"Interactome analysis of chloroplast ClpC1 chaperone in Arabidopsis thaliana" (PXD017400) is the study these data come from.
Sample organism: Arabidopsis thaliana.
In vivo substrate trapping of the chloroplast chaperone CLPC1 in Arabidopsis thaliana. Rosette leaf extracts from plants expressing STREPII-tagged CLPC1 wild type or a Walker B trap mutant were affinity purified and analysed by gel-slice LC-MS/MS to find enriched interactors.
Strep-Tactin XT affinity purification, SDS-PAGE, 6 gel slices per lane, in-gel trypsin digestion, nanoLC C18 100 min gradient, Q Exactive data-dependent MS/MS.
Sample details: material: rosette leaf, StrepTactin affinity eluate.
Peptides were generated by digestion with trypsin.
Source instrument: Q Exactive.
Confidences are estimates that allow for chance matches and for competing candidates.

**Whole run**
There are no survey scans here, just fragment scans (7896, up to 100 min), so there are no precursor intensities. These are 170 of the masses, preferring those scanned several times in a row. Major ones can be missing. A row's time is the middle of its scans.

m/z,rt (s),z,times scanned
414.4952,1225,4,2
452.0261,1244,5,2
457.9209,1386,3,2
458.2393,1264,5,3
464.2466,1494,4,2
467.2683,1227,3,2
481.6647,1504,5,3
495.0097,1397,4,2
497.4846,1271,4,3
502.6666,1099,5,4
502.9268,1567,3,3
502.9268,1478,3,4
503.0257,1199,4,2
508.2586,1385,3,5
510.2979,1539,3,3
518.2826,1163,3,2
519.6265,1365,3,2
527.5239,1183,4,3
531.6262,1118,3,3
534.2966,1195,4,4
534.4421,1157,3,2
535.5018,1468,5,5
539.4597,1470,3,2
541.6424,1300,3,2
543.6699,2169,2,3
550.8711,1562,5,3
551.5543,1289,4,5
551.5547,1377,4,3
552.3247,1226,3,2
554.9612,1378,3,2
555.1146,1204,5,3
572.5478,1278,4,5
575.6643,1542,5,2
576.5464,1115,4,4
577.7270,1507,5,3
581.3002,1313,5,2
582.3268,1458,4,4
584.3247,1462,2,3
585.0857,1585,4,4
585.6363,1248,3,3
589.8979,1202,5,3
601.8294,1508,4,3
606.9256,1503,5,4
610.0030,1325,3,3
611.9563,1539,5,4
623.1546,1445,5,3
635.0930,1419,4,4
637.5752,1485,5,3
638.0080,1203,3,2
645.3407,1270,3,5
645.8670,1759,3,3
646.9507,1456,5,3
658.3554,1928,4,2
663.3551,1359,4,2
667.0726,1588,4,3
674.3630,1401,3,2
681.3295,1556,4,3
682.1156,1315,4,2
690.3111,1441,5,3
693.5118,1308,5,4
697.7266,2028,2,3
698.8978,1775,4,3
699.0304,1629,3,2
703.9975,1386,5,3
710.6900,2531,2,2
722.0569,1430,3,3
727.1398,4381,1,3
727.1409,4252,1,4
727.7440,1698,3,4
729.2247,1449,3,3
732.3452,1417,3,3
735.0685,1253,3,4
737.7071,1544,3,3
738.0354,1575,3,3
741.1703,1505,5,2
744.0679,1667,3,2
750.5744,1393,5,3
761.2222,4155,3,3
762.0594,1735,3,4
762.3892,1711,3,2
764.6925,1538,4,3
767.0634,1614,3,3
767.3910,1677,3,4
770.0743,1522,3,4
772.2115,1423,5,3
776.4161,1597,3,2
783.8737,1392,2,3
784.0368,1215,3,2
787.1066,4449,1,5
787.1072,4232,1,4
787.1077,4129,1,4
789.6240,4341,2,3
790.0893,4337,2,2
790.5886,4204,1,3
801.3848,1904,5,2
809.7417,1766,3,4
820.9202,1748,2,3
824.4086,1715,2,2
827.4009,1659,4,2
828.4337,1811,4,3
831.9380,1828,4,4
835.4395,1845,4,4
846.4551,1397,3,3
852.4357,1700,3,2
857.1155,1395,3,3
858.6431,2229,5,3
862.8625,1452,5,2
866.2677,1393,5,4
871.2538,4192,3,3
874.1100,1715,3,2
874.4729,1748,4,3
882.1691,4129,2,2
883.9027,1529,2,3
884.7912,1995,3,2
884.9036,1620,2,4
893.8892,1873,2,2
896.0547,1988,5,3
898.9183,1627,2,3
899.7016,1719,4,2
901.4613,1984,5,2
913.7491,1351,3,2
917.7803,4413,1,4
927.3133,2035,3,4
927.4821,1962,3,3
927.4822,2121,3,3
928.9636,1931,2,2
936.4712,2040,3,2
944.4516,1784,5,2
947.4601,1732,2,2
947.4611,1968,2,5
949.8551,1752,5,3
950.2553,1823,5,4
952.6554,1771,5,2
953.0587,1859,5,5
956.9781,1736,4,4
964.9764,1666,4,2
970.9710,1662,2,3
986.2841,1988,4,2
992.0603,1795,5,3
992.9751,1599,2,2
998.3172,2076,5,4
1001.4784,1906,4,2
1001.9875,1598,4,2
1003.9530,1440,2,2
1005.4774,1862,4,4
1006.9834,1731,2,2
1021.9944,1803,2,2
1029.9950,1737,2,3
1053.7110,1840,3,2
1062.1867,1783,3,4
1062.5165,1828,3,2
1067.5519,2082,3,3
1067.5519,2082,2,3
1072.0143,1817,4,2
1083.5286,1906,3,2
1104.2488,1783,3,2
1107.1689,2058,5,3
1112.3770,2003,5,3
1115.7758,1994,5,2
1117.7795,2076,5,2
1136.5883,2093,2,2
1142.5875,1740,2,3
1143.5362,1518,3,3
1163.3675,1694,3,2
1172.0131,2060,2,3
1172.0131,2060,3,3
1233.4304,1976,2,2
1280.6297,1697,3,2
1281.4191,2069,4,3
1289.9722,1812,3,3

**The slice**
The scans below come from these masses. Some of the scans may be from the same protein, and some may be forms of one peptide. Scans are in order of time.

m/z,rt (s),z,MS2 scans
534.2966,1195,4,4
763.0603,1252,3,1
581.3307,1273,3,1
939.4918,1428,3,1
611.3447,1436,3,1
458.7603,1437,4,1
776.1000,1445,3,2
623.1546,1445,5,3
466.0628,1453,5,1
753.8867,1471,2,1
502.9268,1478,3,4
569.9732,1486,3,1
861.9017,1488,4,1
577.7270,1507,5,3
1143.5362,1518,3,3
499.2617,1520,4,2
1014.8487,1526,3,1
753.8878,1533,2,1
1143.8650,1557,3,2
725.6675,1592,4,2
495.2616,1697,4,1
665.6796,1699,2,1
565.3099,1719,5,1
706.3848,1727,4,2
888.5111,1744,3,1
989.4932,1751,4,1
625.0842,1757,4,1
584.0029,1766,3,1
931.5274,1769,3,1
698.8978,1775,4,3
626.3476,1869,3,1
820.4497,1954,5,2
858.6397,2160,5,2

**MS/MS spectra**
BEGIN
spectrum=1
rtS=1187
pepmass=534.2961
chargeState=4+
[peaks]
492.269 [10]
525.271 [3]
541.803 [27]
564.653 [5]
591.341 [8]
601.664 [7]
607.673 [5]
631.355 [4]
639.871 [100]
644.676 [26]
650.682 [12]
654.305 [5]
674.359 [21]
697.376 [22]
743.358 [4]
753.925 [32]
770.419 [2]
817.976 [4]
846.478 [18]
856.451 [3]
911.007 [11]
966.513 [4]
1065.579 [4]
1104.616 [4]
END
Possible identities:
- LAEEGKLDPVVGRQPQIER - firm, 99%
From: Chaperone protein ClpC1, chloroplastic (CLPC1, Q9FI56) (or a close relative)
Interpreted peaks: 639.871 (y11(2+)) | 753.925 (y13(2+)) | 541.803 (y9(2+)) | 697.376 (y12(2+)) | 674.359 (y18(3+)) | 846.478 (y15(2+)) | 650.682 (y17(3+)) | 911.007 (y16(2+)) | 492.269 (y8(2+)) | 591.341 (y10(2+)) | 564.653 (y15(3+)) | 607.673 (y16(3+)) | 631.355 (y11-NH3(2+)) | 1065.579 (y9-NH3) | 817.976 (y14(2+)) | 966.513 (y8-NH3) | 856.451 (b8) | 770.419 (y6)

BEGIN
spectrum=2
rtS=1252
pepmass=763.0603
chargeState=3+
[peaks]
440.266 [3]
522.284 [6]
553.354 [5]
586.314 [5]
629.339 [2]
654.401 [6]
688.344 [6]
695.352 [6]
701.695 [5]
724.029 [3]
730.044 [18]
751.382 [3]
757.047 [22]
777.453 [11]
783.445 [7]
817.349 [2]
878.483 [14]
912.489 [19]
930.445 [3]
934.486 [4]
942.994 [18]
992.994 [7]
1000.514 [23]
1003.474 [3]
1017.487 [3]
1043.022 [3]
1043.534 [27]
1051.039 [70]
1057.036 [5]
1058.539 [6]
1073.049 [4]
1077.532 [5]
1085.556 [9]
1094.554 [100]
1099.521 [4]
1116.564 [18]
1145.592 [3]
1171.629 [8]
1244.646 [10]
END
Possible identities:
- VSTDESDRLLKMEETLHKR - firm, 99%
From: Chaperone protein ClpC1, chloroplastic (CLPC1, Q9FI56)
Interpreted peaks: 1094.554 (y18(2+)) | 1051.039 (y17(2+)) | 1043.534 (y8) | 1000.514 (y16(2+)) | 757.047 (precursor-H2O(3+)) | 912.489 (y7) | 942.994 (y15(2+)) | 1116.564 (b10) | 878.483 (y14(2+)) | 777.453 (y12(2+)) | 1244.646 (b11) | 1085.556 (y18-H2O(2+)) | 1171.629 (y9) | 783.445 (y6) | 992.994 (b17(2+)) | 654.401 (y5) | 688.344 (b12(2+)) | 1057.036 (b18(2+)) | 553.354 (y4) | 586.314 (y9(2+)) | 1099.521 (b10-NH3) | 934.486 (y15-NH3(2+)) | 440.266 (y3) | 1003.474 (b9)

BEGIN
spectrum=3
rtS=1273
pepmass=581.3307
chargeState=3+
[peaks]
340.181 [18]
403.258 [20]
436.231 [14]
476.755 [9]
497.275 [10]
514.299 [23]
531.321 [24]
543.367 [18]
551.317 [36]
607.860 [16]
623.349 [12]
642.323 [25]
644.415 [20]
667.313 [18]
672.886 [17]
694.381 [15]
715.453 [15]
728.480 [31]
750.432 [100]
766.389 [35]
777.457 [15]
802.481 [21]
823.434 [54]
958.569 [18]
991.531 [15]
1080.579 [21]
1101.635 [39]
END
Possible identities:
- EIELRAEVSAIQAKGK - good, 90%
From: Chaperone protein ClpC1, chloroplastic (CLPC1, Q9FI56)
Interpreted peaks: 750.432 (y14(2+)) | 823.434 (b7-H2O) | 1101.635 (y11) | 551.317 (y11(2+)) | 531.321 (y5) | 514.299 (y5-NH3) | 1080.579 (b10-H2O) | 802.481 (y8) | 644.415 (y6) | 694.381 (b6-H2O) | 715.453 (y7) | 623.349 (b5-H2O)

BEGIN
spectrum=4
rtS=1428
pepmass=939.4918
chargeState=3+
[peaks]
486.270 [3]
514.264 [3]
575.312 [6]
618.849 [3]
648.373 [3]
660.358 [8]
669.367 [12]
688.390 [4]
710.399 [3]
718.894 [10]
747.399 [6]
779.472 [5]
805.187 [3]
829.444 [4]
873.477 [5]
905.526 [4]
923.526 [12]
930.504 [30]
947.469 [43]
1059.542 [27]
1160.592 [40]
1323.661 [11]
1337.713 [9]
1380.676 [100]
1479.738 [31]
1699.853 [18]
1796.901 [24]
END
Possible identities:
- HTVSKLIGSPPGYVGYTEGGQLTEAVR - firm, 99%
From: Chaperone protein ClpC1, chloroplastic (CLPC1, Q9FI56) (or a close relative)
Interpreted peaks: 1380.676 (y13) | 947.469 (y18(2+)) | 1160.592 (y11) | 1479.738 (y14) | 930.504 (y9) | 1059.542 (y10) | 1796.901 (y17) | 1699.853 (y16) | 923.526 (b9) | 669.367 (b13(2+)) | 1323.661 (y12) | 718.894 (b14(2+)) | 1337.713 (b13) | 660.358 (b13-H2O(2+)) | 747.399 (b15(2+)) | 575.312 (y5) | 873.477 (y8) | 779.472 (b7) | 905.526 (b9-H2O) | 688.390 (y6) | 648.373 (b6-H2O) | 710.399 (b14-NH3(2+)) | 514.264 (internal-PPGYV)

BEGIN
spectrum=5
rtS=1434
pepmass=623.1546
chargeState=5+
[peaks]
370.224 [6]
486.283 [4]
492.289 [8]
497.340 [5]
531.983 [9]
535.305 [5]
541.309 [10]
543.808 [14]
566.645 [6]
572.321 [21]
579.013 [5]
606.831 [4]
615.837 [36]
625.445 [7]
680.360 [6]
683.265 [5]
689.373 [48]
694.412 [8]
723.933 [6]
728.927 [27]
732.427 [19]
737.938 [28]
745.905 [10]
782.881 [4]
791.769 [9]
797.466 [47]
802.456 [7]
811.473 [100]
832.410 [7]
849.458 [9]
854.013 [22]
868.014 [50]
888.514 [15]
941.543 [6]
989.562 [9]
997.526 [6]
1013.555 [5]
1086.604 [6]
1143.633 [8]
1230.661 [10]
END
Possible identities:
- ARVGLKNPNRPIASFIFSGPTGVGKSELAK - good, 90%
From: Chaperone protein ClpC1, chloroplastic (CLPC1, Q9FI56) (or a close relative)
Interpreted peaks: 811.473 (b15(2+)) | 868.014 (b16(2+)) | 689.373 (y14(2+)) | 615.837 (y13(2+)) | 737.938 (b14(2+)) | 728.927 (b14-H2O(2+)) | 572.321 (y12(2+)) | 732.427 (y7) | 888.514 (y9) | 543.808 (y11(2+)) | 541.309 (b15(3+)) | 1230.661 (y13) | 745.905 (y15(2+)) | 791.769 (y23(3+)) | 989.562 (y10) | 1143.633 (y12) | 492.289 (b14(3+)) | 694.412 (b13(2+)) | 802.456 (b15-H2O(2+)) | 941.543 (b17(2+)) | 1086.604 (y11) | 680.360 (y14-H2O(2+)) | 1013.555 (b19(2+)) | 579.013 (b16(3+)) | 535.305 (y11-NH3(2+)) | 606.831 (y13-H2O(2+)) | 486.283 (y10-H2O(2+))

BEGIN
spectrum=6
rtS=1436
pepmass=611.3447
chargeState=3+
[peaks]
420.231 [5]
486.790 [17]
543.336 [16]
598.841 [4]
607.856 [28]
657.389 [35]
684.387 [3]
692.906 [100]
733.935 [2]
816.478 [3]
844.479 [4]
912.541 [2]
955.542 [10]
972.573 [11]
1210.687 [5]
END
Possible identities:
- GSGFVAVEIPFTPRAKR - good, 90%
From: Chaperone protein ClpC1, chloroplastic (CLPC1, Q9FI56) (or a close relative)
Interpreted peaks: 692.906 (y12(2+)) | 657.389 (y11(2+)) | 607.856 (y10(2+)) | 486.790 (y8(2+)) | 543.336 (y9(2+)) | 972.573 (y8) | 955.542 (y8-NH3) | 598.841 (y10-H2O(2+)) | 844.479 (y15(2+)) | 684.387 (y12-NH3(2+)) | 733.935 (y13-NH3(2+))

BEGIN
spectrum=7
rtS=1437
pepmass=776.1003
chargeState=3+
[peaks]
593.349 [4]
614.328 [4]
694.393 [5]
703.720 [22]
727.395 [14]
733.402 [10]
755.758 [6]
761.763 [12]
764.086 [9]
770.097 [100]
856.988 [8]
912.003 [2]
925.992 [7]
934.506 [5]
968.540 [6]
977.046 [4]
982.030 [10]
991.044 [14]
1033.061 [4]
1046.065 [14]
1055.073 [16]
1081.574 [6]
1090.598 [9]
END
Possible identities:
- AGTLRDREIELRAEVSAIQAK - good, 90%
From: Chaperone protein ClpC1, chloroplastic (CLPC1, Q9FI56)
Interpreted peaks: 770.097 (precursor-H2O(3+)) | 1055.073 (b19(2+)) | 991.044 (b18(2+)) | 1046.065 (b19-H2O(2+)) | 982.030 (b18-H2O(2+)) | 1090.598 (b20(2+)) | 856.988 (y15(2+)) | 925.992 (b17-NH3(2+)) | 1081.574 (b20-H2O(2+)) | 934.506 (b17(2+)) | 593.349 (y11(2+)) | 614.328 (b6)

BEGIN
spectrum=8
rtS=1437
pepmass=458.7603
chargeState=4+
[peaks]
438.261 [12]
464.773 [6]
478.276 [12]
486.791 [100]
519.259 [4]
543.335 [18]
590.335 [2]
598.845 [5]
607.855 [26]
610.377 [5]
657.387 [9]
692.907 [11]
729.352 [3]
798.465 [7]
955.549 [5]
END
Same neutral mass as scan 6, in a different charge state and at about the same time. Recurring here: scan 6's y8(2+), y9(2+), y10(2+), y11(2+) and y12(2+).
Possible identities:
- GSGFVAVEIPFTPRAKR - good, 90%
From: Chaperone protein ClpC1, chloroplastic (CLPC1, Q9FI56) (or a close relative)
Interpreted peaks: 486.791 (y8(2+)) | 607.855 (y10(2+)) | 543.335 (y9(2+)) | 438.261 (y7(2+)) | 478.276 (y8-NH3(2+)) | 692.907 (y12(2+)) | 657.387 (y11(2+)) | 610.377 (y5-NH3) | 955.549 (y8-NH3) | 598.845 (y10-H2O(2+)) | 519.259 (b6) | 729.352 (b8-H2O)

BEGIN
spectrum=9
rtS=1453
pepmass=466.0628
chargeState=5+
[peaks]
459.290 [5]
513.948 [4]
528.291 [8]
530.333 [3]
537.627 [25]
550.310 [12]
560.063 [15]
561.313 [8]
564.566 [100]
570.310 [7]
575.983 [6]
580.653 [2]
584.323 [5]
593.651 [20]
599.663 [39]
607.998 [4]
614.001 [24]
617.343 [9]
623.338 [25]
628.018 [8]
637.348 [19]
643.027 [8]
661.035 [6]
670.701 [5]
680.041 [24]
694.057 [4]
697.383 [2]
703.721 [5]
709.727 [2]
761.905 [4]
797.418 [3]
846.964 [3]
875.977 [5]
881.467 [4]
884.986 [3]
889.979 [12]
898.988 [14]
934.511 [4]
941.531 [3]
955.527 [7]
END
Possible identities:
- AGTLRDREIELRAEVSAIQAK - good, 85%
From: Chaperone protein ClpC1, chloroplastic (CLPC1, Q9FI56)
Interpreted peaks: 599.663 (b16(3+)) | 537.627 (b14(3+)) | 623.338 (b17(3+)) | 898.988 (b16(2+)) | 889.979 (b16-H2O(2+)) | 528.291 (y10-NH3(2+)) | 661.035 (b18(3+)) | 703.721 (b19(3+)) | 459.290 (y4) | 934.511 (b17(2+)) | 881.467 (b8-H2O) | 530.333 (y5) | 846.964 (b15-NH3(2+)) | 797.418 (b14-NH3(2+)) | 697.383 (b12-NH3(2+))

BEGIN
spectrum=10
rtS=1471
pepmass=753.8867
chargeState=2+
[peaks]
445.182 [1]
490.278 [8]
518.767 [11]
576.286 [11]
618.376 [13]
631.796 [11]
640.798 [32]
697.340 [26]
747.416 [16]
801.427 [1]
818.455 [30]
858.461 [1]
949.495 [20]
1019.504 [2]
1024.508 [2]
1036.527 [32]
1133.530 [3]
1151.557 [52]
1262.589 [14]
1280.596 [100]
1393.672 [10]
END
Possible identities:
- LLEDSMAEKMLAR - firm, 99%
From: Chaperone protein ClpC1, chloroplastic (CLPC1, Q9FI56)
Interpreted peaks: 1280.596 (y11) | 1151.557 (y10) | 640.798 (y11(2+)) | 1036.527 (y9) | 818.455 (y7) | 697.340 (y12(2+)) | 949.495 (y8) | 747.416 (y6) | 1262.589 (y11-H2O) | 618.376 (y5) | 576.286 (y10(2+)) | 518.767 (y9(2+)) | 631.796 (y11-H2O(2+)) | 1393.672 (y12) | 490.278 (y4) | 1133.530 (y10-H2O) | 1019.504 (y9-NH3) | 801.427 (y7-NH3)

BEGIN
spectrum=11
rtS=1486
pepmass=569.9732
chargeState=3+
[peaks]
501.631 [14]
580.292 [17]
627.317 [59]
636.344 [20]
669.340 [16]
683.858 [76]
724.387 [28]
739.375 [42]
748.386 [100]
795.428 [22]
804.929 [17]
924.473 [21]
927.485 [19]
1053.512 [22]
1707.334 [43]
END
Possible identities:
- VLELSLEEARQLGHN - firm, 99%
From: Chaperone protein ClpC1, chloroplastic (CLPC1, Q9FI56) (or a close relative)
Interpreted peaks: 748.386 (y13(2+)) | 683.858 (y12(2+)) | 627.317 (y11(2+)) | 739.375 (y13-H2O(2+)) | 724.387 (y6) | 795.428 (y7) | 1053.512 (y9) | 924.473 (y8) | 804.929 (y14(2+))

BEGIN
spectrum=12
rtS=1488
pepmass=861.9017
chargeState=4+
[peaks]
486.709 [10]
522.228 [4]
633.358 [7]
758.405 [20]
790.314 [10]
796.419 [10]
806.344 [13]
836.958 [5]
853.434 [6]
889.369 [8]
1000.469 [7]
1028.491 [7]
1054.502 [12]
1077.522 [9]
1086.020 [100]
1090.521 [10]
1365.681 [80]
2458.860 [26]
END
Possible identities:
- M(ox)VGENNEVTANVGGGSSSNKMPTLEEYGTNLTK - good, 90%
From: Chaperone protein ClpC1, chloroplastic (CLPC1, Q9FI56)
Interpreted peaks: 1086.020 (y21(2+)) | 1365.681 (y12) | 1054.502 (y9) | 790.314 (b7) | 796.419 (y7) | 1077.522 (y21-NH3(2+)) | 889.369 (b8) | 633.358 (y6) | 1000.469 (y18(2+))

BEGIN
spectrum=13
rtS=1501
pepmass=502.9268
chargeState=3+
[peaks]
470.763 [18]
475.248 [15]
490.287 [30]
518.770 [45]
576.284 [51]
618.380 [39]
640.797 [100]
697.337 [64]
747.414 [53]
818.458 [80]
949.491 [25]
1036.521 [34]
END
The same neutral mass as scan 10, at another charge. Shared peaks include that scan's y6, y7, y8, y9, y9(2+), y10(2+), y11(2+) and y12(2+).
Possible identities:
- LLEDSMAEKMLAR - firm, 99%
From: Chaperone protein ClpC1, chloroplastic (CLPC1, Q9FI56)
Interpreted peaks: 640.797 (y11(2+)) | 818.458 (y7) | 697.337 (y12(2+)) | 747.414 (y6) | 576.284 (y10(2+)) | 518.770 (y9(2+)) | 618.380 (y5) | 1036.521 (y9) | 490.287 (y4) | 949.491 (y8) | 475.248 (y8(2+))

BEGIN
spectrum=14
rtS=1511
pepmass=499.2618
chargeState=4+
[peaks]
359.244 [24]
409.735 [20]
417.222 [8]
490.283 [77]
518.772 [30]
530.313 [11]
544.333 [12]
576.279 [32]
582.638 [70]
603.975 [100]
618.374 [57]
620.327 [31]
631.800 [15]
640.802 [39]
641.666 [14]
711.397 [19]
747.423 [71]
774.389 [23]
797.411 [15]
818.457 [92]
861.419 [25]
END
Relative to scan 10, this peptide measures about 487.26 Da heavier. Shared peaks include that scan's y4, y5, y6, y7, y9(2+), y10(2+) and y11(2+).
Possible identities:
- AIM(ox)RLLEDSMAEKMLAR - firm, 99%
From: Chaperone protein ClpC1, chloroplastic (CLPC1, Q9FI56)
Interpreted peaks: 603.975 (y15(3+)) | 818.457 (y7) | 490.283 (y4) | 747.423 (y6) | 618.374 (y5) | 640.802 (y11(2+)) | 576.279 (y10(2+)) | 518.772 (y9(2+)) | 359.244 (y3) | 409.735 (y7(2+)) | 631.800 (y11-H2O(2+)) | 641.666 (y16(3+)) | 530.313 (internal-IM(ox)RL)

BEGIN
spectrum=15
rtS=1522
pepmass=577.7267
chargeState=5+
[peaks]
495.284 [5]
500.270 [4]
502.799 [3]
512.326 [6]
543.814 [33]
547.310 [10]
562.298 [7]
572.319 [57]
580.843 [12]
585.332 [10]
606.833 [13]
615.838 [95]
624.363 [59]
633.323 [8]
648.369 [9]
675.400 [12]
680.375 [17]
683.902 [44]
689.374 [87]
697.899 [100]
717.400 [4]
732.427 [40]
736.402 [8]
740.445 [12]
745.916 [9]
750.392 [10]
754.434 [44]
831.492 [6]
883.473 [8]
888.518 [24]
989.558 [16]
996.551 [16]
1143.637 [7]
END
Against scan 5, the neutral mass is about 227.14 Da lighter. The peaks in common include that scan's y9, y10, y11(2+), y12, y12(2+), y13(2+), y14(2+) and y15(2+). Moved by the same mass, divided by the ion's charge: scan 5's b13(2+) to 580.843 (b11(2+) here), b14(2+) to 624.363 (b12(2+) here), b15(2+) to 697.899 (b13(2+) here), b16(2+) to 754.434 (b14(2+) here).
Possible identities:
- VGLKNPNRPIASFIFSGPTGVGKSELAK - firm, 99%
From: Chaperone protein ClpC1, chloroplastic (CLPC1, Q9FI56) (or a close relative)
Interpreted peaks: 697.899 (b13(2+)) | 615.838 (y13(2+)) | 689.374 (y14(2+)) | 624.363 (b12(2+)) | 572.319 (y12(2+)) | 754.434 (b14(2+)) | 732.427 (y7) | 543.814 (y11(2+)) | 888.518 (y9) | 680.375 (y14-H2O(2+)) | 989.558 (y10) | 606.833 (y13-H2O(2+)) | 580.843 (b11(2+)) | 675.400 (y6) | 547.310 (y5) | 745.916 (y15(2+)) | 1143.637 (y12) | 831.492 (y8) | 512.326 (b5) | 495.284 (y10(2+))

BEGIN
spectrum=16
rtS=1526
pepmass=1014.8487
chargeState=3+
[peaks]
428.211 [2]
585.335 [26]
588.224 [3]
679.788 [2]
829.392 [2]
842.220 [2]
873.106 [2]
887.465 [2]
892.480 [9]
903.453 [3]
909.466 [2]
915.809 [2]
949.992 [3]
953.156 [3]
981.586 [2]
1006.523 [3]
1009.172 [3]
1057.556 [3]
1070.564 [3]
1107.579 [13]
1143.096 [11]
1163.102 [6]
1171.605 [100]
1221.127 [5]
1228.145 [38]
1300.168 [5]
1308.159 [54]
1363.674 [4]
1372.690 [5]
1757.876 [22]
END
Possible identities:
- GELQC(cam)IGATTLDEYRKHIEKDPALER - tentative, 45%
- GELQC(cam)IGATTIDEYRKHIEKDPALER - tentative, 45%
Leucine and isoleucine cannot be told apart here.
From: Chaperone protein ClpC1, chloroplastic (CLPC1, Q9FI56) (or a close relative)
Interpreted peaks under the best match: 1171.605 (y20(2+)) | 1308.159 (y22(2+)) | 1228.145 (y21(2+)) | 585.335 (y5) | 1107.579 (y18(2+)) | 1143.096 (y19(2+)) | 892.480 (y14(2+)) | 1163.102 (b20-H2O(2+)) | 1363.674 (y23-NH3(2+)) | 1009.172 (precursor-NH3(3+)) | 1006.523 (y16(2+)) | 1070.564 (y9) | 949.992 (y15(2+)) | 428.211 (b4) | 829.392 (b8)

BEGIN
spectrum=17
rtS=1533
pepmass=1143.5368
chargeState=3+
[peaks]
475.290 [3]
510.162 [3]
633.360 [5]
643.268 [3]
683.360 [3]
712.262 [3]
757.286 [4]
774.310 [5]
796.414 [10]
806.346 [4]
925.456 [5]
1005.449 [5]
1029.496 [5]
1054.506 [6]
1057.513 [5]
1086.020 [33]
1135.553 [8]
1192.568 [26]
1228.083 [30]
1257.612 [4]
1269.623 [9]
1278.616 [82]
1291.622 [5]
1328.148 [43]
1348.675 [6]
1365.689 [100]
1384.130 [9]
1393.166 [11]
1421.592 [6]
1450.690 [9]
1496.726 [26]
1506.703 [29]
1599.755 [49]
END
Relative to scan 12, the neutral mass is about 15.99 Da lighter. The peaks in common include that scan's y6, y7, y9, y12 and y21(2+). Shifted by that mass: scan 12's b7 to 774.310.
Possible identities:
- MVGENNEVTANVGGGSSSNKMPTLEEYGTNLTK - firm, 99%
From: Chaperone protein ClpC1, chloroplastic (CLPC1, Q9FI56)
Interpreted peaks: 1365.689 (y12) | 1278.616 (y25(2+)) | 1599.755 (y31(2+)) | 1328.148 (y26(2+)) | 1086.020 (y21(2+)) | 1228.083 (y24(2+)) | 1506.703 (y29(2+)) | 1192.568 (y23(2+)) | 1496.726 (y13) | 796.414 (y7) | 1269.623 (y25-H2O(2+)) | 1135.553 (y22(2+)) | 1054.506 (y9) | 1348.675 (y12-NH3) | 633.360 (y6) | 925.456 (y8) | 1057.513 (y20(2+)) | 774.310 (b7) | 757.286 (b7-NH3) | 683.360 (y12(2+)) | 475.290 (y4)

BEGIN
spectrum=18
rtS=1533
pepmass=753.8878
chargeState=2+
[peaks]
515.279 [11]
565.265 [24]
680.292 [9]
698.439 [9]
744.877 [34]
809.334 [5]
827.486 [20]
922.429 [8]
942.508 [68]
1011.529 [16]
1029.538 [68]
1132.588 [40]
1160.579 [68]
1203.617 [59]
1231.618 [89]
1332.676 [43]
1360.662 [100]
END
Possible identities:
- AIMRLLEDSMAEK - firm, 99%
From: Chaperone protein ClpC1, chloroplastic (CLPC1, Q9FI56) (or a close relative)
Interpreted peaks: 1360.662 (b12) | 1231.618 (b11) | 1029.538 (b9) | 1160.579 (b10) | 942.508 (b8) | 1203.617 (a11) | 1132.588 (a10) | 744.877 (precursor-H2O(2+)) | 565.265 (y5) | 827.486 (b7) | 1011.529 (b9-H2O) | 515.279 (b9(2+)) | 680.292 (y6) | 698.439 (b6) | 809.334 (y7)

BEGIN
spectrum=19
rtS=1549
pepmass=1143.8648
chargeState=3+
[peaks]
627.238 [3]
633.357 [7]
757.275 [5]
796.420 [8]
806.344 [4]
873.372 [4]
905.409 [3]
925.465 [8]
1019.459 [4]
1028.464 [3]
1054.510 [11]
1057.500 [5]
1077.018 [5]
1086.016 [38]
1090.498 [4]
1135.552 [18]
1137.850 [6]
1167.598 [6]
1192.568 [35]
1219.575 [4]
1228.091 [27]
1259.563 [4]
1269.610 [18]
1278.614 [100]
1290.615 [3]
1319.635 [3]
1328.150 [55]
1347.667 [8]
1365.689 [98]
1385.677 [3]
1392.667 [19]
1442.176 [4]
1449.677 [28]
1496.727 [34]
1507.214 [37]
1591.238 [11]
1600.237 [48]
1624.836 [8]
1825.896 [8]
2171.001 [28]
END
Against scan 17, the neutral mass is about 0.98 Da heavier. The peaks in common include scan 17's y13, y20(2+), y21(2+), y22(2+), y23(2+), y24(2+), y25(2+) and y26(2+). Shifted by that mass, divided by the ion's charge: scan 17's y29(2+) to 1507.214, y31(2+) to 1600.237.
Possible identities:
- MVGEN(deam)NEVTANVGGGSSSNKMPTLEEYGTNLTK - fair, 70%
- MVGENN(deam)EVTANVGGGSSSNKMPTLEEYGTNLTK - speculative, 25%
The peaks do not settle the modification site.
From: Chaperone protein ClpC1, chloroplastic (CLPC1, Q9FI56)
Interpreted peaks under the best match: 1278.614 (y25(2+)) | 1365.689 (y12) | 1328.150 (y26(2+)) | 1600.237 (y31(2+)) | 1086.016 (y21(2+)) | 1507.214 (y29(2+)) | 1192.568 (y23(2+)) | 1496.727 (y13) | 2171.001 (y21) | 1449.677 (y28(2+)) | 1228.091 (y24(2+)) | 1392.667 (y27(2+)) | 1135.552 (y22(2+)) | 1269.610 (y25-H2O(2+)) | 1591.238 (y31-H2O(2+)) | 1054.510 (y9) | 796.420 (y7) | 925.465 (y8) | 1347.667 (y12-H2O) | 1825.896 (y16) | 1624.836 (y14) | 633.357 (y6) | 1137.850 (precursor-H2O(3+)) | 1167.598 (y10) | 757.275 (b7-H2O) | 1057.500 (y20(2+)) | 1077.018 (y21-H2O(2+)) | 1219.575 (y24-NH3(2+)) | 1259.563 (b12) | 1319.635 (y26-NH3(2+))

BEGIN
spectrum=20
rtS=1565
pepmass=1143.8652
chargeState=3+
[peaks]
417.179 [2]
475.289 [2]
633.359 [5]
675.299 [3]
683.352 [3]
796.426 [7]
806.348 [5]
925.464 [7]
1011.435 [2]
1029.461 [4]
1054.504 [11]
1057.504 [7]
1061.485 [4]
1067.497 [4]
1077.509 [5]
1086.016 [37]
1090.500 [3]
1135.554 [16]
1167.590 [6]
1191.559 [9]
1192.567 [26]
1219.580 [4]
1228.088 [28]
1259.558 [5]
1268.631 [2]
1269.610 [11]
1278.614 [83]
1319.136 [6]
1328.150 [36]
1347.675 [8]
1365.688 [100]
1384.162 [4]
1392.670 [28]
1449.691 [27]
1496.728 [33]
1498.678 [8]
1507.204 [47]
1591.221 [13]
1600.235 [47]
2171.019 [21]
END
Compared with scan 17, the neutral mass is about 0.99 Da heavier. Recurring here: scan 17's y13, y20(2+), y21(2+), y22(2+), y23(2+), y24(2+), y25(2+) and y26(2+). Shifted by that mass, divided by the ion's charge: that scan's y29(2+) to 1507.204, y31(2+) to 1600.235.
Possible identities:
- MVGEN(deam)NEVTANVGGGSSSNKMPTLEEYGTNLTK - good, 90%
- MVGENN(deam)EVTANVGGGSSSNKMPTLEEYGTNLTK - speculative, 5%
The peaks do not settle the modification site.
From: Chaperone protein ClpC1, chloroplastic (CLPC1, Q9FI56)
Interpreted peaks under the best match: 1365.688 (y12) | 1278.614 (y25(2+)) | 1600.235 (y31(2+)) | 1507.204 (y29(2+)) | 1086.016 (y21(2+)) | 1328.150 (y26(2+)) | 1496.728 (y13) | 1392.670 (y27(2+)) | 1228.088 (y24(2+)) | 1449.691 (y28(2+)) | 1192.567 (y23(2+)) | 2171.019 (y21) | 1135.554 (y22(2+)) | 1591.221 (y31-H2O(2+)) | 1054.504 (y9) | 1269.610 (y25-H2O(2+)) | 1498.678 (y29-NH3(2+)) | 1347.675 (y12-H2O) | 796.426 (y7) | 925.464 (y8) | 1057.504 (y20(2+)) | 1167.590 (y10) | 1319.136 (y26-H2O(2+)) | 1077.509 (y21-NH3(2+)) | 1259.558 (b12) | 633.359 (y6) | 1219.580 (y24-NH3(2+)) | 1384.162 (y27-NH3(2+)) | 683.352 (y12(2+)) | 1268.631 (y11) | 475.289 (y4) | 417.179 (b4)

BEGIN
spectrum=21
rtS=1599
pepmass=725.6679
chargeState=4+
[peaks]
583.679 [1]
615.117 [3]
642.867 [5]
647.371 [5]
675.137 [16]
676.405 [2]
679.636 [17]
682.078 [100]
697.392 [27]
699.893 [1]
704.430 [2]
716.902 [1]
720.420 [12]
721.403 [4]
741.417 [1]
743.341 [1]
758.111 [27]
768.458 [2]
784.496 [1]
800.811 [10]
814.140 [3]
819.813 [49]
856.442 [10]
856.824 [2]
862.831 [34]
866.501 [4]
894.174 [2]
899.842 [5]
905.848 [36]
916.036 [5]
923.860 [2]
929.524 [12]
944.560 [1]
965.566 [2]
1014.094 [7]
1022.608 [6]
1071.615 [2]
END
Compared with scan 1, this peptide measures about 765.49 Da heavier. The peaks in common include scan 1's b8. Moved by the same mass, divided by the ion's charge: scan 1's y11(2+) to 1022.608 (y18(2+) here), y15(3+) to 819.813 (y22(3+) here), y16(3+) to 862.831 (y23(3+) here), y17(3+) to 905.848 (y24(3+) here), y18(3+) to 929.524 (y25(3+) here).
Possible identities:
- LAEEGKLDPVVGRQPQIERVVQILGR - good, 90%
From: Chaperone protein ClpC1, chloroplastic (CLPC1, Q9FI56)
Interpreted peaks: 682.078 (y18(3+)) | 819.813 (y22(3+)) | 905.848 (y24(3+)) | 862.831 (y23(3+)) | 697.392 (y25(4+)) | 758.111 (y20(3+)) | 679.636 (y24(4+)) | 720.420 (y19(3+)) | 929.524 (y25(3+)) | 856.442 (b8) | 800.811 (y21(3+)) | 1014.094 (y18-NH3(2+)) | 1022.608 (y18(2+)) | 916.036 (y16-NH3(2+)) | 866.501 (y15-NH3(2+)) | 721.403 (precursor-NH3(4+)) | 704.430 (y12(2+)) | 1071.615 (y19-NH3(2+)) | 768.458 (y13(2+)) | 965.566 (y17-NH3(2+)) | 583.679 (y15(3+)) | 784.496 (y7) | 741.417 (b7)

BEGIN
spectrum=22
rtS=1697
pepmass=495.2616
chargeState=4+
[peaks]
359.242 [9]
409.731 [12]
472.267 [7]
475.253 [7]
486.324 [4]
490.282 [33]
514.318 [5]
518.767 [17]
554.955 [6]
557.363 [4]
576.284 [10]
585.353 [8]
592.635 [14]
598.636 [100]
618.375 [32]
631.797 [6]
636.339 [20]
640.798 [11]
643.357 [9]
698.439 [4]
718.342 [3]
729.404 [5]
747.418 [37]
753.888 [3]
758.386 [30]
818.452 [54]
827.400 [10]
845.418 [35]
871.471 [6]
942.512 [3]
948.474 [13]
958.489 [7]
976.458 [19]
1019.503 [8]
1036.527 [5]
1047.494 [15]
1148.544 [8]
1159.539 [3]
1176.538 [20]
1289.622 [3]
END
Compared with scan 14, the neutral mass is about 16.00 Da lighter. Recurring here: scan 14's y4, y5, y6, y7, y7(2+), y9(2+), y10(2+) and y11(2+). Shifted by that mass, divided by the ion's charge: that scan's y15(3+) to 598.636, y16(3+) to 636.339.
Possible identities:
- AIMRLLEDSMAEKMLAR - firm, 99%
From: Chaperone protein ClpC1, chloroplastic (CLPC1, Q9FI56)
Interpreted peaks: 598.636 (y15(3+)) | 818.452 (y7) | 747.418 (y6) | 490.282 (y4) | 618.375 (y5) | 636.339 (y16(3+)) | 518.767 (y9(2+)) | 409.731 (y7(2+)) | 640.798 (y11(2+)) | 576.284 (y10(2+)) | 359.242 (y3) | 1019.503 (y9-NH3) | 585.353 (b5) | 475.253 (y8(2+)) | 472.267 (b4) | 631.797 (y11-H2O(2+)) | 554.955 (y14(3+)) | 729.404 (y6-H2O) | 514.318 (internal-IMRL) | 1036.527 (y9) | 698.439 (b6) | 557.363 (a5) | 753.888 (y13(2+)) | 942.512 (b8)

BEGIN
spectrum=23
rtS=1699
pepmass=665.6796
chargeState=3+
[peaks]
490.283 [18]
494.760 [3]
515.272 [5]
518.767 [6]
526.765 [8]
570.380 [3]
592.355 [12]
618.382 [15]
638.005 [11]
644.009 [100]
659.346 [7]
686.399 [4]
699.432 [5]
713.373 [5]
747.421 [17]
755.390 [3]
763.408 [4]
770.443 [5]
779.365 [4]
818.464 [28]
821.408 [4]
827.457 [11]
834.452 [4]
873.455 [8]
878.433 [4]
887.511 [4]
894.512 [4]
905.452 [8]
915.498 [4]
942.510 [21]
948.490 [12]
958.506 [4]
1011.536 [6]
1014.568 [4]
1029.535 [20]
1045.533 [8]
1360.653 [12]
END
Possible identities:
- AIMRLLEDSM(ox)AEKMLAR at M+1 - fair, 65%
- AIM(ox)RLLEDSMAEKMLAR at M+1 - speculative, 20%
The peaks do not settle the modification site.
From: Chaperone protein ClpC1, chloroplastic (CLPC1, Q9FI56)
Interpreted peaks under the best match: 818.464 (y7) | 942.510 (b8) | 1029.535 (b9) | 490.283 (y4) | 747.421 (y6) | 618.382 (y5) | 526.765 (y9(2+)) | 905.452 (y15(2+)) | 873.455 (y15-CH4SO(2+)) | 659.346 (precursor-H2O(3+)) | 1011.536 (b9-H2O) | 515.272 (b9(2+))

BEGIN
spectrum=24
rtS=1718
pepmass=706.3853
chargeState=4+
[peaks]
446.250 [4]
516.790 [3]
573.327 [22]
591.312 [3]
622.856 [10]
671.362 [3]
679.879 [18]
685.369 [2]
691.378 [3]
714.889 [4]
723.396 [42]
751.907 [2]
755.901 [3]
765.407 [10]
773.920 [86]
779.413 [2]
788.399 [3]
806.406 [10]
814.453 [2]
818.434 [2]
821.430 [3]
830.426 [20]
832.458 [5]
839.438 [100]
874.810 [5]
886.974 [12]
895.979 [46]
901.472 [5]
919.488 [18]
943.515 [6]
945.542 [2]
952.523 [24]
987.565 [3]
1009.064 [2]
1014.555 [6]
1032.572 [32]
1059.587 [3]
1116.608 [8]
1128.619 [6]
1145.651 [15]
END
Possible identities:
- TVDFKNTLLIMTSNVGSSVIEKGGRR - good, 90%
From: Chaperone protein ClpC1, chloroplastic (CLPC1, Q9FI56) (or a close relative)
Interpreted peaks: 773.920 (y15(2+)) | 895.979 (y17(2+)) | 723.396 (y14(2+)) | 1032.572 (b9) | 952.523 (y18(2+)) | 573.327 (b10(2+)) | 679.879 (y13(2+)) | 919.488 (b8) | 1145.651 (b10) | 886.974 (y17-H2O(2+)) | 765.407 (y15-NH3(2+)) | 622.856 (y12(2+)) | 806.406 (b7) | 1116.608 (y21(2+)) | 1128.619 (b10-NH3) | 1014.555 (b9-H2O) | 943.515 (y18-H2O(2+)) | 874.810 (y24(3+)) | 901.472 (b8-H2O) | 788.399 (b7-H2O) | 516.790 (b9(2+)) | 1059.587 (y20(2+)) | 671.362 (y13-NH3(2+)) | 591.312 (b5) | 1009.064 (y19(2+)) | 685.369 (y6-NH3)

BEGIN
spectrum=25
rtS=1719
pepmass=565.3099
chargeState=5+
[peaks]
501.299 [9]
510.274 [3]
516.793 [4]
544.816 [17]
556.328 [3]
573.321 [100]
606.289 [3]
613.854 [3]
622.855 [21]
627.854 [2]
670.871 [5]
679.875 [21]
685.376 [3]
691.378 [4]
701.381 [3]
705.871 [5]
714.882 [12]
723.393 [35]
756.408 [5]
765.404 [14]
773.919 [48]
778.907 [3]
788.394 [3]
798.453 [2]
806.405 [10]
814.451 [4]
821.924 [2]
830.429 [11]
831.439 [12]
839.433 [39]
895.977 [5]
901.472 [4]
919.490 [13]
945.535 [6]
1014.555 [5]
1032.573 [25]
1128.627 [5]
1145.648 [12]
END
The same neutral mass as scan 24, in a different charge state and at about the same time. Recurring here: scan 24's b9(2+), b10, b10(2+), y12(2+), y13(2+), y14(2+), y15(2+) and y17(2+).
Possible identities:
- TVDFKNTLLIMTSNVGSSVIEKGGRR - good, 90%
From: Chaperone protein ClpC1, chloroplastic (CLPC1, Q9FI56) (or a close relative)
Interpreted peaks: 573.321 (b10(2+)) | 773.919 (y15(2+)) | 839.433 (b15(2+)) | 723.393 (y14(2+)) | 1032.573 (b9) | 679.875 (y13(2+)) | 622.855 (y12(2+)) | 544.816 (y10(2+)) | 765.404 (y15-NH3(2+)) | 919.490 (b8) | 714.882 (y14-NH3(2+)) | 1145.648 (b10) | 831.439 (b24(3+)) | 830.429 (b15-H2O(2+)) | 806.405 (b7) | 501.299 (y9(2+)) | 670.871 (y13-H2O(2+)) | 895.977 (y17(2+)) | 1128.627 (b10-NH3) | 1014.555 (b9-H2O) | 516.793 (b9(2+)) | 901.472 (b8-H2O) | 685.376 (y6-NH3) | 613.854 (y12-H2O(2+)) | 788.394 (b7-H2O) | 556.328 (y5-NH3) | 798.453 (y7-NH3)

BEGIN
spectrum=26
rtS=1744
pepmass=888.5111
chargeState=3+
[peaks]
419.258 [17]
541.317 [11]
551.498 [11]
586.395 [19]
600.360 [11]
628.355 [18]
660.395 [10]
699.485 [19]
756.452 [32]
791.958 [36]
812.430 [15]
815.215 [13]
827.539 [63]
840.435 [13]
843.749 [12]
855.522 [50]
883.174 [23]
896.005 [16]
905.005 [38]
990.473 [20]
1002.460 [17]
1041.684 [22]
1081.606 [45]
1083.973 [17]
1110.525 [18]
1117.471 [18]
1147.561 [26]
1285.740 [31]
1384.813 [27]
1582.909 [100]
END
Possible identities:
- RFQPVKVPEPTVDETIQILKGLR - good, 90%
From: Chaperone protein ClpC1, chloroplastic (CLPC1, Q9FI56)
Interpreted peaks: 1582.909 (y14) | 827.539 (y7) | 855.522 (b7) | 1081.606 (b9) | 905.005 (y16(2+)) | 791.958 (y14(2+)) | 756.452 (b6) | 1285.740 (y11) | 1384.813 (y12) | 1041.684 (y9) | 699.485 (y6) | 586.395 (y5) | 628.355 (b5) | 419.258 (b7-H2O(2+)) | 896.005 (y16-H2O(2+)) | 600.360 (a5) | 541.317 (b9(2+))

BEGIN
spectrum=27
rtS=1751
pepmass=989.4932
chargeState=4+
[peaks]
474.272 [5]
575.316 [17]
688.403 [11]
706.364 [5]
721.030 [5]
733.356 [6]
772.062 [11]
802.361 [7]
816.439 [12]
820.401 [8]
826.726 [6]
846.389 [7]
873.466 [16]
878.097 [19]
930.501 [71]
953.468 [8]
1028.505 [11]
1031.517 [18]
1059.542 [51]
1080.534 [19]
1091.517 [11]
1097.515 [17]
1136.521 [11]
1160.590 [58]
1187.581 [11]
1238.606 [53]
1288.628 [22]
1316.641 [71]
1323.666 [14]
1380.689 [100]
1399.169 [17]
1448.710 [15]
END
Compared with scan 4, the neutral mass is about 1138.49 Da heavier. Shared peaks include scan 4's y5, y6, y8, y9, y10, y11, y12 and y13. Moved by the same mass, divided by the ion's charge: scan 4's b13(2+) to 1238.606 (b22(2+) here), b15(2+) to 1316.641 (b24(2+) here).
Possible identities:
- LDMSEFMERHTVSKLIGSPPGYVGYTEGGQLTEAVR - good, 90%
From: Chaperone protein ClpC1, chloroplastic (CLPC1, Q9FI56) (or a close relative)
Interpreted peaks: 1380.689 (y13) | 930.501 (y9) | 1316.641 (b24(2+)) | 1160.590 (y11) | 1238.606 (b22(2+)) | 1059.542 (y10) | 878.097 (b24(3+)) | 1031.517 (b18(2+)) | 575.316 (y5) | 873.466 (y8) | 1448.710 (b26(2+)) | 1323.666 (y12) | 688.403 (y6) | 846.389 (b14(2+)) | 474.272 (y4)

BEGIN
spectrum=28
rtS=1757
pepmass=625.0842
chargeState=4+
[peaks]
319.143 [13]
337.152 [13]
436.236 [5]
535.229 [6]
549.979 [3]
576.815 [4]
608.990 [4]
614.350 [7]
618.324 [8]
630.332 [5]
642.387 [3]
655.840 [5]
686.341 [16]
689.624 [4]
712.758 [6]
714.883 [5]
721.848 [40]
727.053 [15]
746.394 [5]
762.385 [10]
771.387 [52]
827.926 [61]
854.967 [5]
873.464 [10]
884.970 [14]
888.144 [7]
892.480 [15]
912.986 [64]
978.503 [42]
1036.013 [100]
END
Possible identities:
- VITLDMGLLVAGTKYRGEFEER - good, 90%
From: Chaperone protein ClpC1, chloroplastic (CLPC1, Q9FI56) (or a close relative)
Interpreted peaks: 1036.013 (y18(2+)) | 912.986 (y16(2+)) | 827.926 (y14(2+)) | 771.387 (y13(2+)) | 978.503 (y17(2+)) | 721.848 (y12(2+)) | 686.341 (y11(2+)) | 762.385 (y20(3+)) | 608.990 (y16(3+))

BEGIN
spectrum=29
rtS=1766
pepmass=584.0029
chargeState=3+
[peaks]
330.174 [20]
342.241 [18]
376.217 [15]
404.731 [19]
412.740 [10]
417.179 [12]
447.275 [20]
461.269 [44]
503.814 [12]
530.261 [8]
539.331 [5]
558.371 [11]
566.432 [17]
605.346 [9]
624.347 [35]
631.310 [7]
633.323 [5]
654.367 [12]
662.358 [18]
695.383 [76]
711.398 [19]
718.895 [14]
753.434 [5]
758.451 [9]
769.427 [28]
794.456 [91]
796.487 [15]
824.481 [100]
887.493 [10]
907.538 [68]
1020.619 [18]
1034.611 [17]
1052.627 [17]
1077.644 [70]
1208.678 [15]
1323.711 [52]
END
Possible identities:
- VITLDMGLLVAGTKYR - firm, 99%
From: Chaperone protein ClpC1, chloroplastic (CLPC1, Q9FI56) (or a close relative)
Interpreted peaks: 794.456 (y7) | 695.383 (y6) | 1077.644 (y10) | 907.538 (y8) | 1323.711 (y12) | 624.347 (y5) | 769.427 (y14(2+)) | 1020.619 (y9) | 662.358 (y12(2+)) | 1208.678 (y11) | 718.895 (y13(2+)) | 417.179 (internal-LDMG) | 539.331 (y10(2+))

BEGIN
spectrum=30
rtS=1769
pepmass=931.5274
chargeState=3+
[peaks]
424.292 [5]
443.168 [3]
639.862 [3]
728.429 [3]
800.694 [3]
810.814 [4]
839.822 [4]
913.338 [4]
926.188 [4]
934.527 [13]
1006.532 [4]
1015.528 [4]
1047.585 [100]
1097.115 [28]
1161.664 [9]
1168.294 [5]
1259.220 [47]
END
Possible identities:
- FQPVKVPEPTVDETIQILKGLRER - tentative, 60%
From: Chaperone protein ClpC1, chloroplastic (CLPC1, Q9FI56), if the peptide is right
Interpreted peaks: 1047.585 (y18(2+)) | 1259.220 (y22(2+)) | 1097.115 (y19(2+)) | 934.527 (y16(2+)) | 424.292 (internal-PVKV) | 839.822 (y22(3+)) | 728.429 (y12(2+))

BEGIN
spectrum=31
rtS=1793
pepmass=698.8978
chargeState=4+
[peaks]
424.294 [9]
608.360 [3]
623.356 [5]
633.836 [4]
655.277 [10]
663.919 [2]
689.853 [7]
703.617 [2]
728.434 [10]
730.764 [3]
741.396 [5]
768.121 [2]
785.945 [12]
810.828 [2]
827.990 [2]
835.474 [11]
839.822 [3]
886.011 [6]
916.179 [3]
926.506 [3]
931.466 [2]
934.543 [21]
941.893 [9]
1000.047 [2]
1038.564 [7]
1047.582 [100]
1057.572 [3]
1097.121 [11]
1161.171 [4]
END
Possible identities:
- FQPVKVPEPTVDETIQILKGLRER - good, 90%
From: Chaperone protein ClpC1, chloroplastic (CLPC1, Q9FI56)
Interpreted peaks: 1047.582 (y18(2+)) | 934.543 (y16(2+)) | 785.945 (y13(2+)) | 835.474 (y14(2+)) | 1097.121 (y19(2+)) | 728.434 (y12(2+)) | 424.294 (internal-PVKV) | 1038.564 (y18-H2O(2+)) | 886.011 (y15(2+)) | 623.356 (y16(3+)) | 1161.171 (y20(2+)) | 839.822 (y22(3+)) | 663.919 (y11(2+))

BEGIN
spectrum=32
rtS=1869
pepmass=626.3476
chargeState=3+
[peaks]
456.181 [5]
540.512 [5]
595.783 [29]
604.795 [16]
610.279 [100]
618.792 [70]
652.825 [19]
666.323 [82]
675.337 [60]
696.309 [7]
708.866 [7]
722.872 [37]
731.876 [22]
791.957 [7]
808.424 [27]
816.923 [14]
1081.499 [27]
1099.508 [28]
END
Possible identities:
- QLGHNYIGSEHLLLGLL - good, 90%
From: Chaperone protein ClpC1, chloroplastic (CLPC1, Q9FI56) (or a close relative)
Interpreted peaks: 610.279 (b11-NH3(2+)) | 666.323 (b12-H2O(2+)) | 618.792 (b11(2+)) | 675.337 (b12(2+)) | 722.872 (b13-H2O(2+)) | 1099.508 (b10) | 808.424 (b7-H2O) | 1081.499 (b10-H2O) | 731.876 (b13(2+)) | 816.923 (b15(2+)) | 696.309 (b6-NH3)

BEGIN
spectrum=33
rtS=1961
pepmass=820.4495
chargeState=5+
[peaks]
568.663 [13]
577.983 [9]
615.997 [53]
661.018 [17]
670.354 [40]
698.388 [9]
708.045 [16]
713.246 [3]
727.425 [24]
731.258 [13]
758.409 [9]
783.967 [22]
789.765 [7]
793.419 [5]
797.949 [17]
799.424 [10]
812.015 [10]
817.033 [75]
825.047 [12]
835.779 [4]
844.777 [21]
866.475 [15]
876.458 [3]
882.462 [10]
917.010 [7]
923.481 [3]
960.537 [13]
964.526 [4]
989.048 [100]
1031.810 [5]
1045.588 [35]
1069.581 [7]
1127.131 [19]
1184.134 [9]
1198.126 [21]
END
Possible identities:
- RVLELSLEEARQLGHNYIGSEHLLLGLLREGEGVAAR - good, 90%
From: Chaperone protein ClpC1, chloroplastic (CLPC1, Q9FI56) (or a close relative)
Interpreted peaks: 989.048 (y19(2+)) | 817.033 (precursor-NH3(5+)) | 615.997 (b16(3+)) | 670.354 (b17(3+)) | 1045.588 (y20(2+)) | 727.425 (y14(2+)) | 783.967 (y15(2+)) | 844.777 (b22(3+)) | 1198.126 (b21(2+)) | 1127.131 (y21(2+)) | 797.949 (b14(2+)) | 708.045 (b18(3+)) | 866.475 (b15(2+)) | 568.663 (y16(3+)) | 960.537 (y18(2+)) | 882.462 (b23(3+)) | 1184.134 (y22(2+)) | 577.983 (b15(3+)) | 917.010 (y17(2+)) | 789.765 (y22(3+)) | 1069.581 (b9)

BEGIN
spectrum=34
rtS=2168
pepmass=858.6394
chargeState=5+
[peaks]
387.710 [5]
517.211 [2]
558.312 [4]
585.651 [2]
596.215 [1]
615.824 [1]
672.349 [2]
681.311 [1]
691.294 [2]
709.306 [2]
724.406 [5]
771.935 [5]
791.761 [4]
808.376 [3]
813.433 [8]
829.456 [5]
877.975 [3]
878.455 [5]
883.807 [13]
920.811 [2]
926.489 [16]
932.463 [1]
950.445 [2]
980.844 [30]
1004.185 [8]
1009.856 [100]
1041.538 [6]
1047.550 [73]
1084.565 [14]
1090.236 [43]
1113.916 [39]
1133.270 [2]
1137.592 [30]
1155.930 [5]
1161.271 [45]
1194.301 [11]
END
Possible identities:
- YTDESLVAAAQLSYQYISDRFLPDKAIDLIDEAGSRVR - firm, 99%
From: Chaperone protein ClpC1, chloroplastic (CLPC1, Q9FI56)
Interpreted peaks: 1009.856 (y26(3+)) | 1047.550 (y27(3+)) | 1161.271 (y31(3+)) | 1090.236 (y28(3+)) | 1113.916 (y29(3+)) | 980.844 (y25(3+)) | 1137.592 (y30(3+)) | 926.489 (y24(3+)) | 883.807 (y23(3+)) | 1194.301 (y32(3+)) | 829.456 (y15(2+)) | 387.710 (y7(2+)) | 771.935 (y14(2+)) | 724.406 (y19(3+)) | 791.761 (y21(3+)) | 558.312 (y10(2+)) | 808.376 (b7) | 877.975 (y16(2+)) | 691.294 (b6-H2O) | 950.445 (b9) | 709.306 (b6) | 585.651 (y16(3+)) | 615.824 (y11(2+)) | 596.215 (b5) | 681.311 (a6)

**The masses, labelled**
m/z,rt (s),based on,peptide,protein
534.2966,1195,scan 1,LAEEGKLDPVVGRQPQIER,CLPC1 (or a close relative)
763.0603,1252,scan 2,VSTDESDRLLKMEETLHKR,CLPC1
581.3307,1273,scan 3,EIELRAEVSAIQAKGK,CLPC1
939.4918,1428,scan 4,HTVSKLIGSPPGYVGYTEGGQLTEAVR,CLPC1 (or a close relative)
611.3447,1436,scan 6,GSGFVAVEIPFTPRAKR,CLPC1 (or a close relative)
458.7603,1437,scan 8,GSGFVAVEIPFTPRAKR,CLPC1 (or a close relative)
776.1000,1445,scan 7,AGTLRDREIELRAEVSAIQAK,CLPC1
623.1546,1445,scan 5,ARVGLKNPNRPIASFIFSGPTGVGKSELAK,CLPC1 (or a close relative)
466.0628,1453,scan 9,AGTLRDREIELRAEVSAIQAK,CLPC1
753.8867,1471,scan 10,LLEDSMAEKMLAR,CLPC1
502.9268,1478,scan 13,LLEDSMAEKMLAR,CLPC1
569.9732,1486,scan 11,VLELSLEEARQLGHN,CLPC1 (or a close relative)
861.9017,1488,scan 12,M(ox)VGENNEVTANVGGGSSSNKMPTLEEYGTNLTK,CLPC1
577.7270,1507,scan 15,VGLKNPNRPIASFIFSGPTGVGKSELAK,CLPC1 (or a close relative)
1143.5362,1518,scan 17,MVGENNEVTANVGGGSSSNKMPTLEEYGTNLTK,CLPC1
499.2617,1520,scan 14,AIM(ox)RLLEDSMAEKMLAR,CLPC1
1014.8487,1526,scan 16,GELQC(cam)IGATTLDEYRKHIEKDPALER (I or L uncertain),CLPC1 (or a close relative)
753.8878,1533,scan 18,AIMRLLEDSMAEK,CLPC1 (or a close relative)
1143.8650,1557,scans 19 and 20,MVGEN(deam)NEVTANVGGGSSSNKMPTLEEYGTNLTK (site uncertain),CLPC1
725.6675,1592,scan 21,LAEEGKLDPVVGRQPQIERVVQILGR,CLPC1
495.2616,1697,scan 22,AIMRLLEDSMAEKMLAR,CLPC1
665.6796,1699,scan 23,AIMRLLEDSM(ox)AEKMLAR at M+1 (site uncertain),CLPC1
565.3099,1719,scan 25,TVDFKNTLLIMTSNVGSSVIEKGGRR,CLPC1 (or a close relative)
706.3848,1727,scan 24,TVDFKNTLLIMTSNVGSSVIEKGGRR,CLPC1 (or a close relative)
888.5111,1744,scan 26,RFQPVKVPEPTVDETIQILKGLR,CLPC1
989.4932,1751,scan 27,LDMSEFMERHTVSKLIGSPPGYVGYTEGGQLTEAVR,CLPC1 (or a close relative)
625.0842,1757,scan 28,VITLDMGLLVAGTKYRGEFEER,CLPC1 (or a close relative)
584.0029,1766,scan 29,VITLDMGLLVAGTKYR,CLPC1 (or a close relative)
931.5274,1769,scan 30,FQPVKVPEPTVDETIQILKGLRER (uncertain),"CLPC1, if the peptide is right"
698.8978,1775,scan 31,FQPVKVPEPTVDETIQILKGLRER,CLPC1
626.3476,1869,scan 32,QLGHNYIGSEHLLLGLL,CLPC1 (or a close relative)
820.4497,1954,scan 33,RVLELSLEEARQLGHNYIGSEHLLLGLLREGEGVAAR,CLPC1 (or a close relative)
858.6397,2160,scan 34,YTDESLVAAAQLSYQYISDRFLPDKAIDLIDEAGSRVR,CLPC1

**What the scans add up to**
- Scans 1, 2, 3, 4, 5, 6, 7, 8, 9, 10, 11, 12, 13, 14, 15, 16, 17, 18, 19, 20, 21, 22, 23, 24, 25, 26, 27, 28, 29, 31, 32, 33 and 34: 24 peptides of Chaperone protein ClpC1, chloroplastic (CLPC1, Q9FI56). These scans cover residues 163-215, 234-292, 333-354, 401-451, 460-497, 533-555, 591-609, 627-656, 672-707, 746-771 and 871-887 of its 929 residues. 14 of the peptides could also come from a close relative. Scan 30 may belong here too.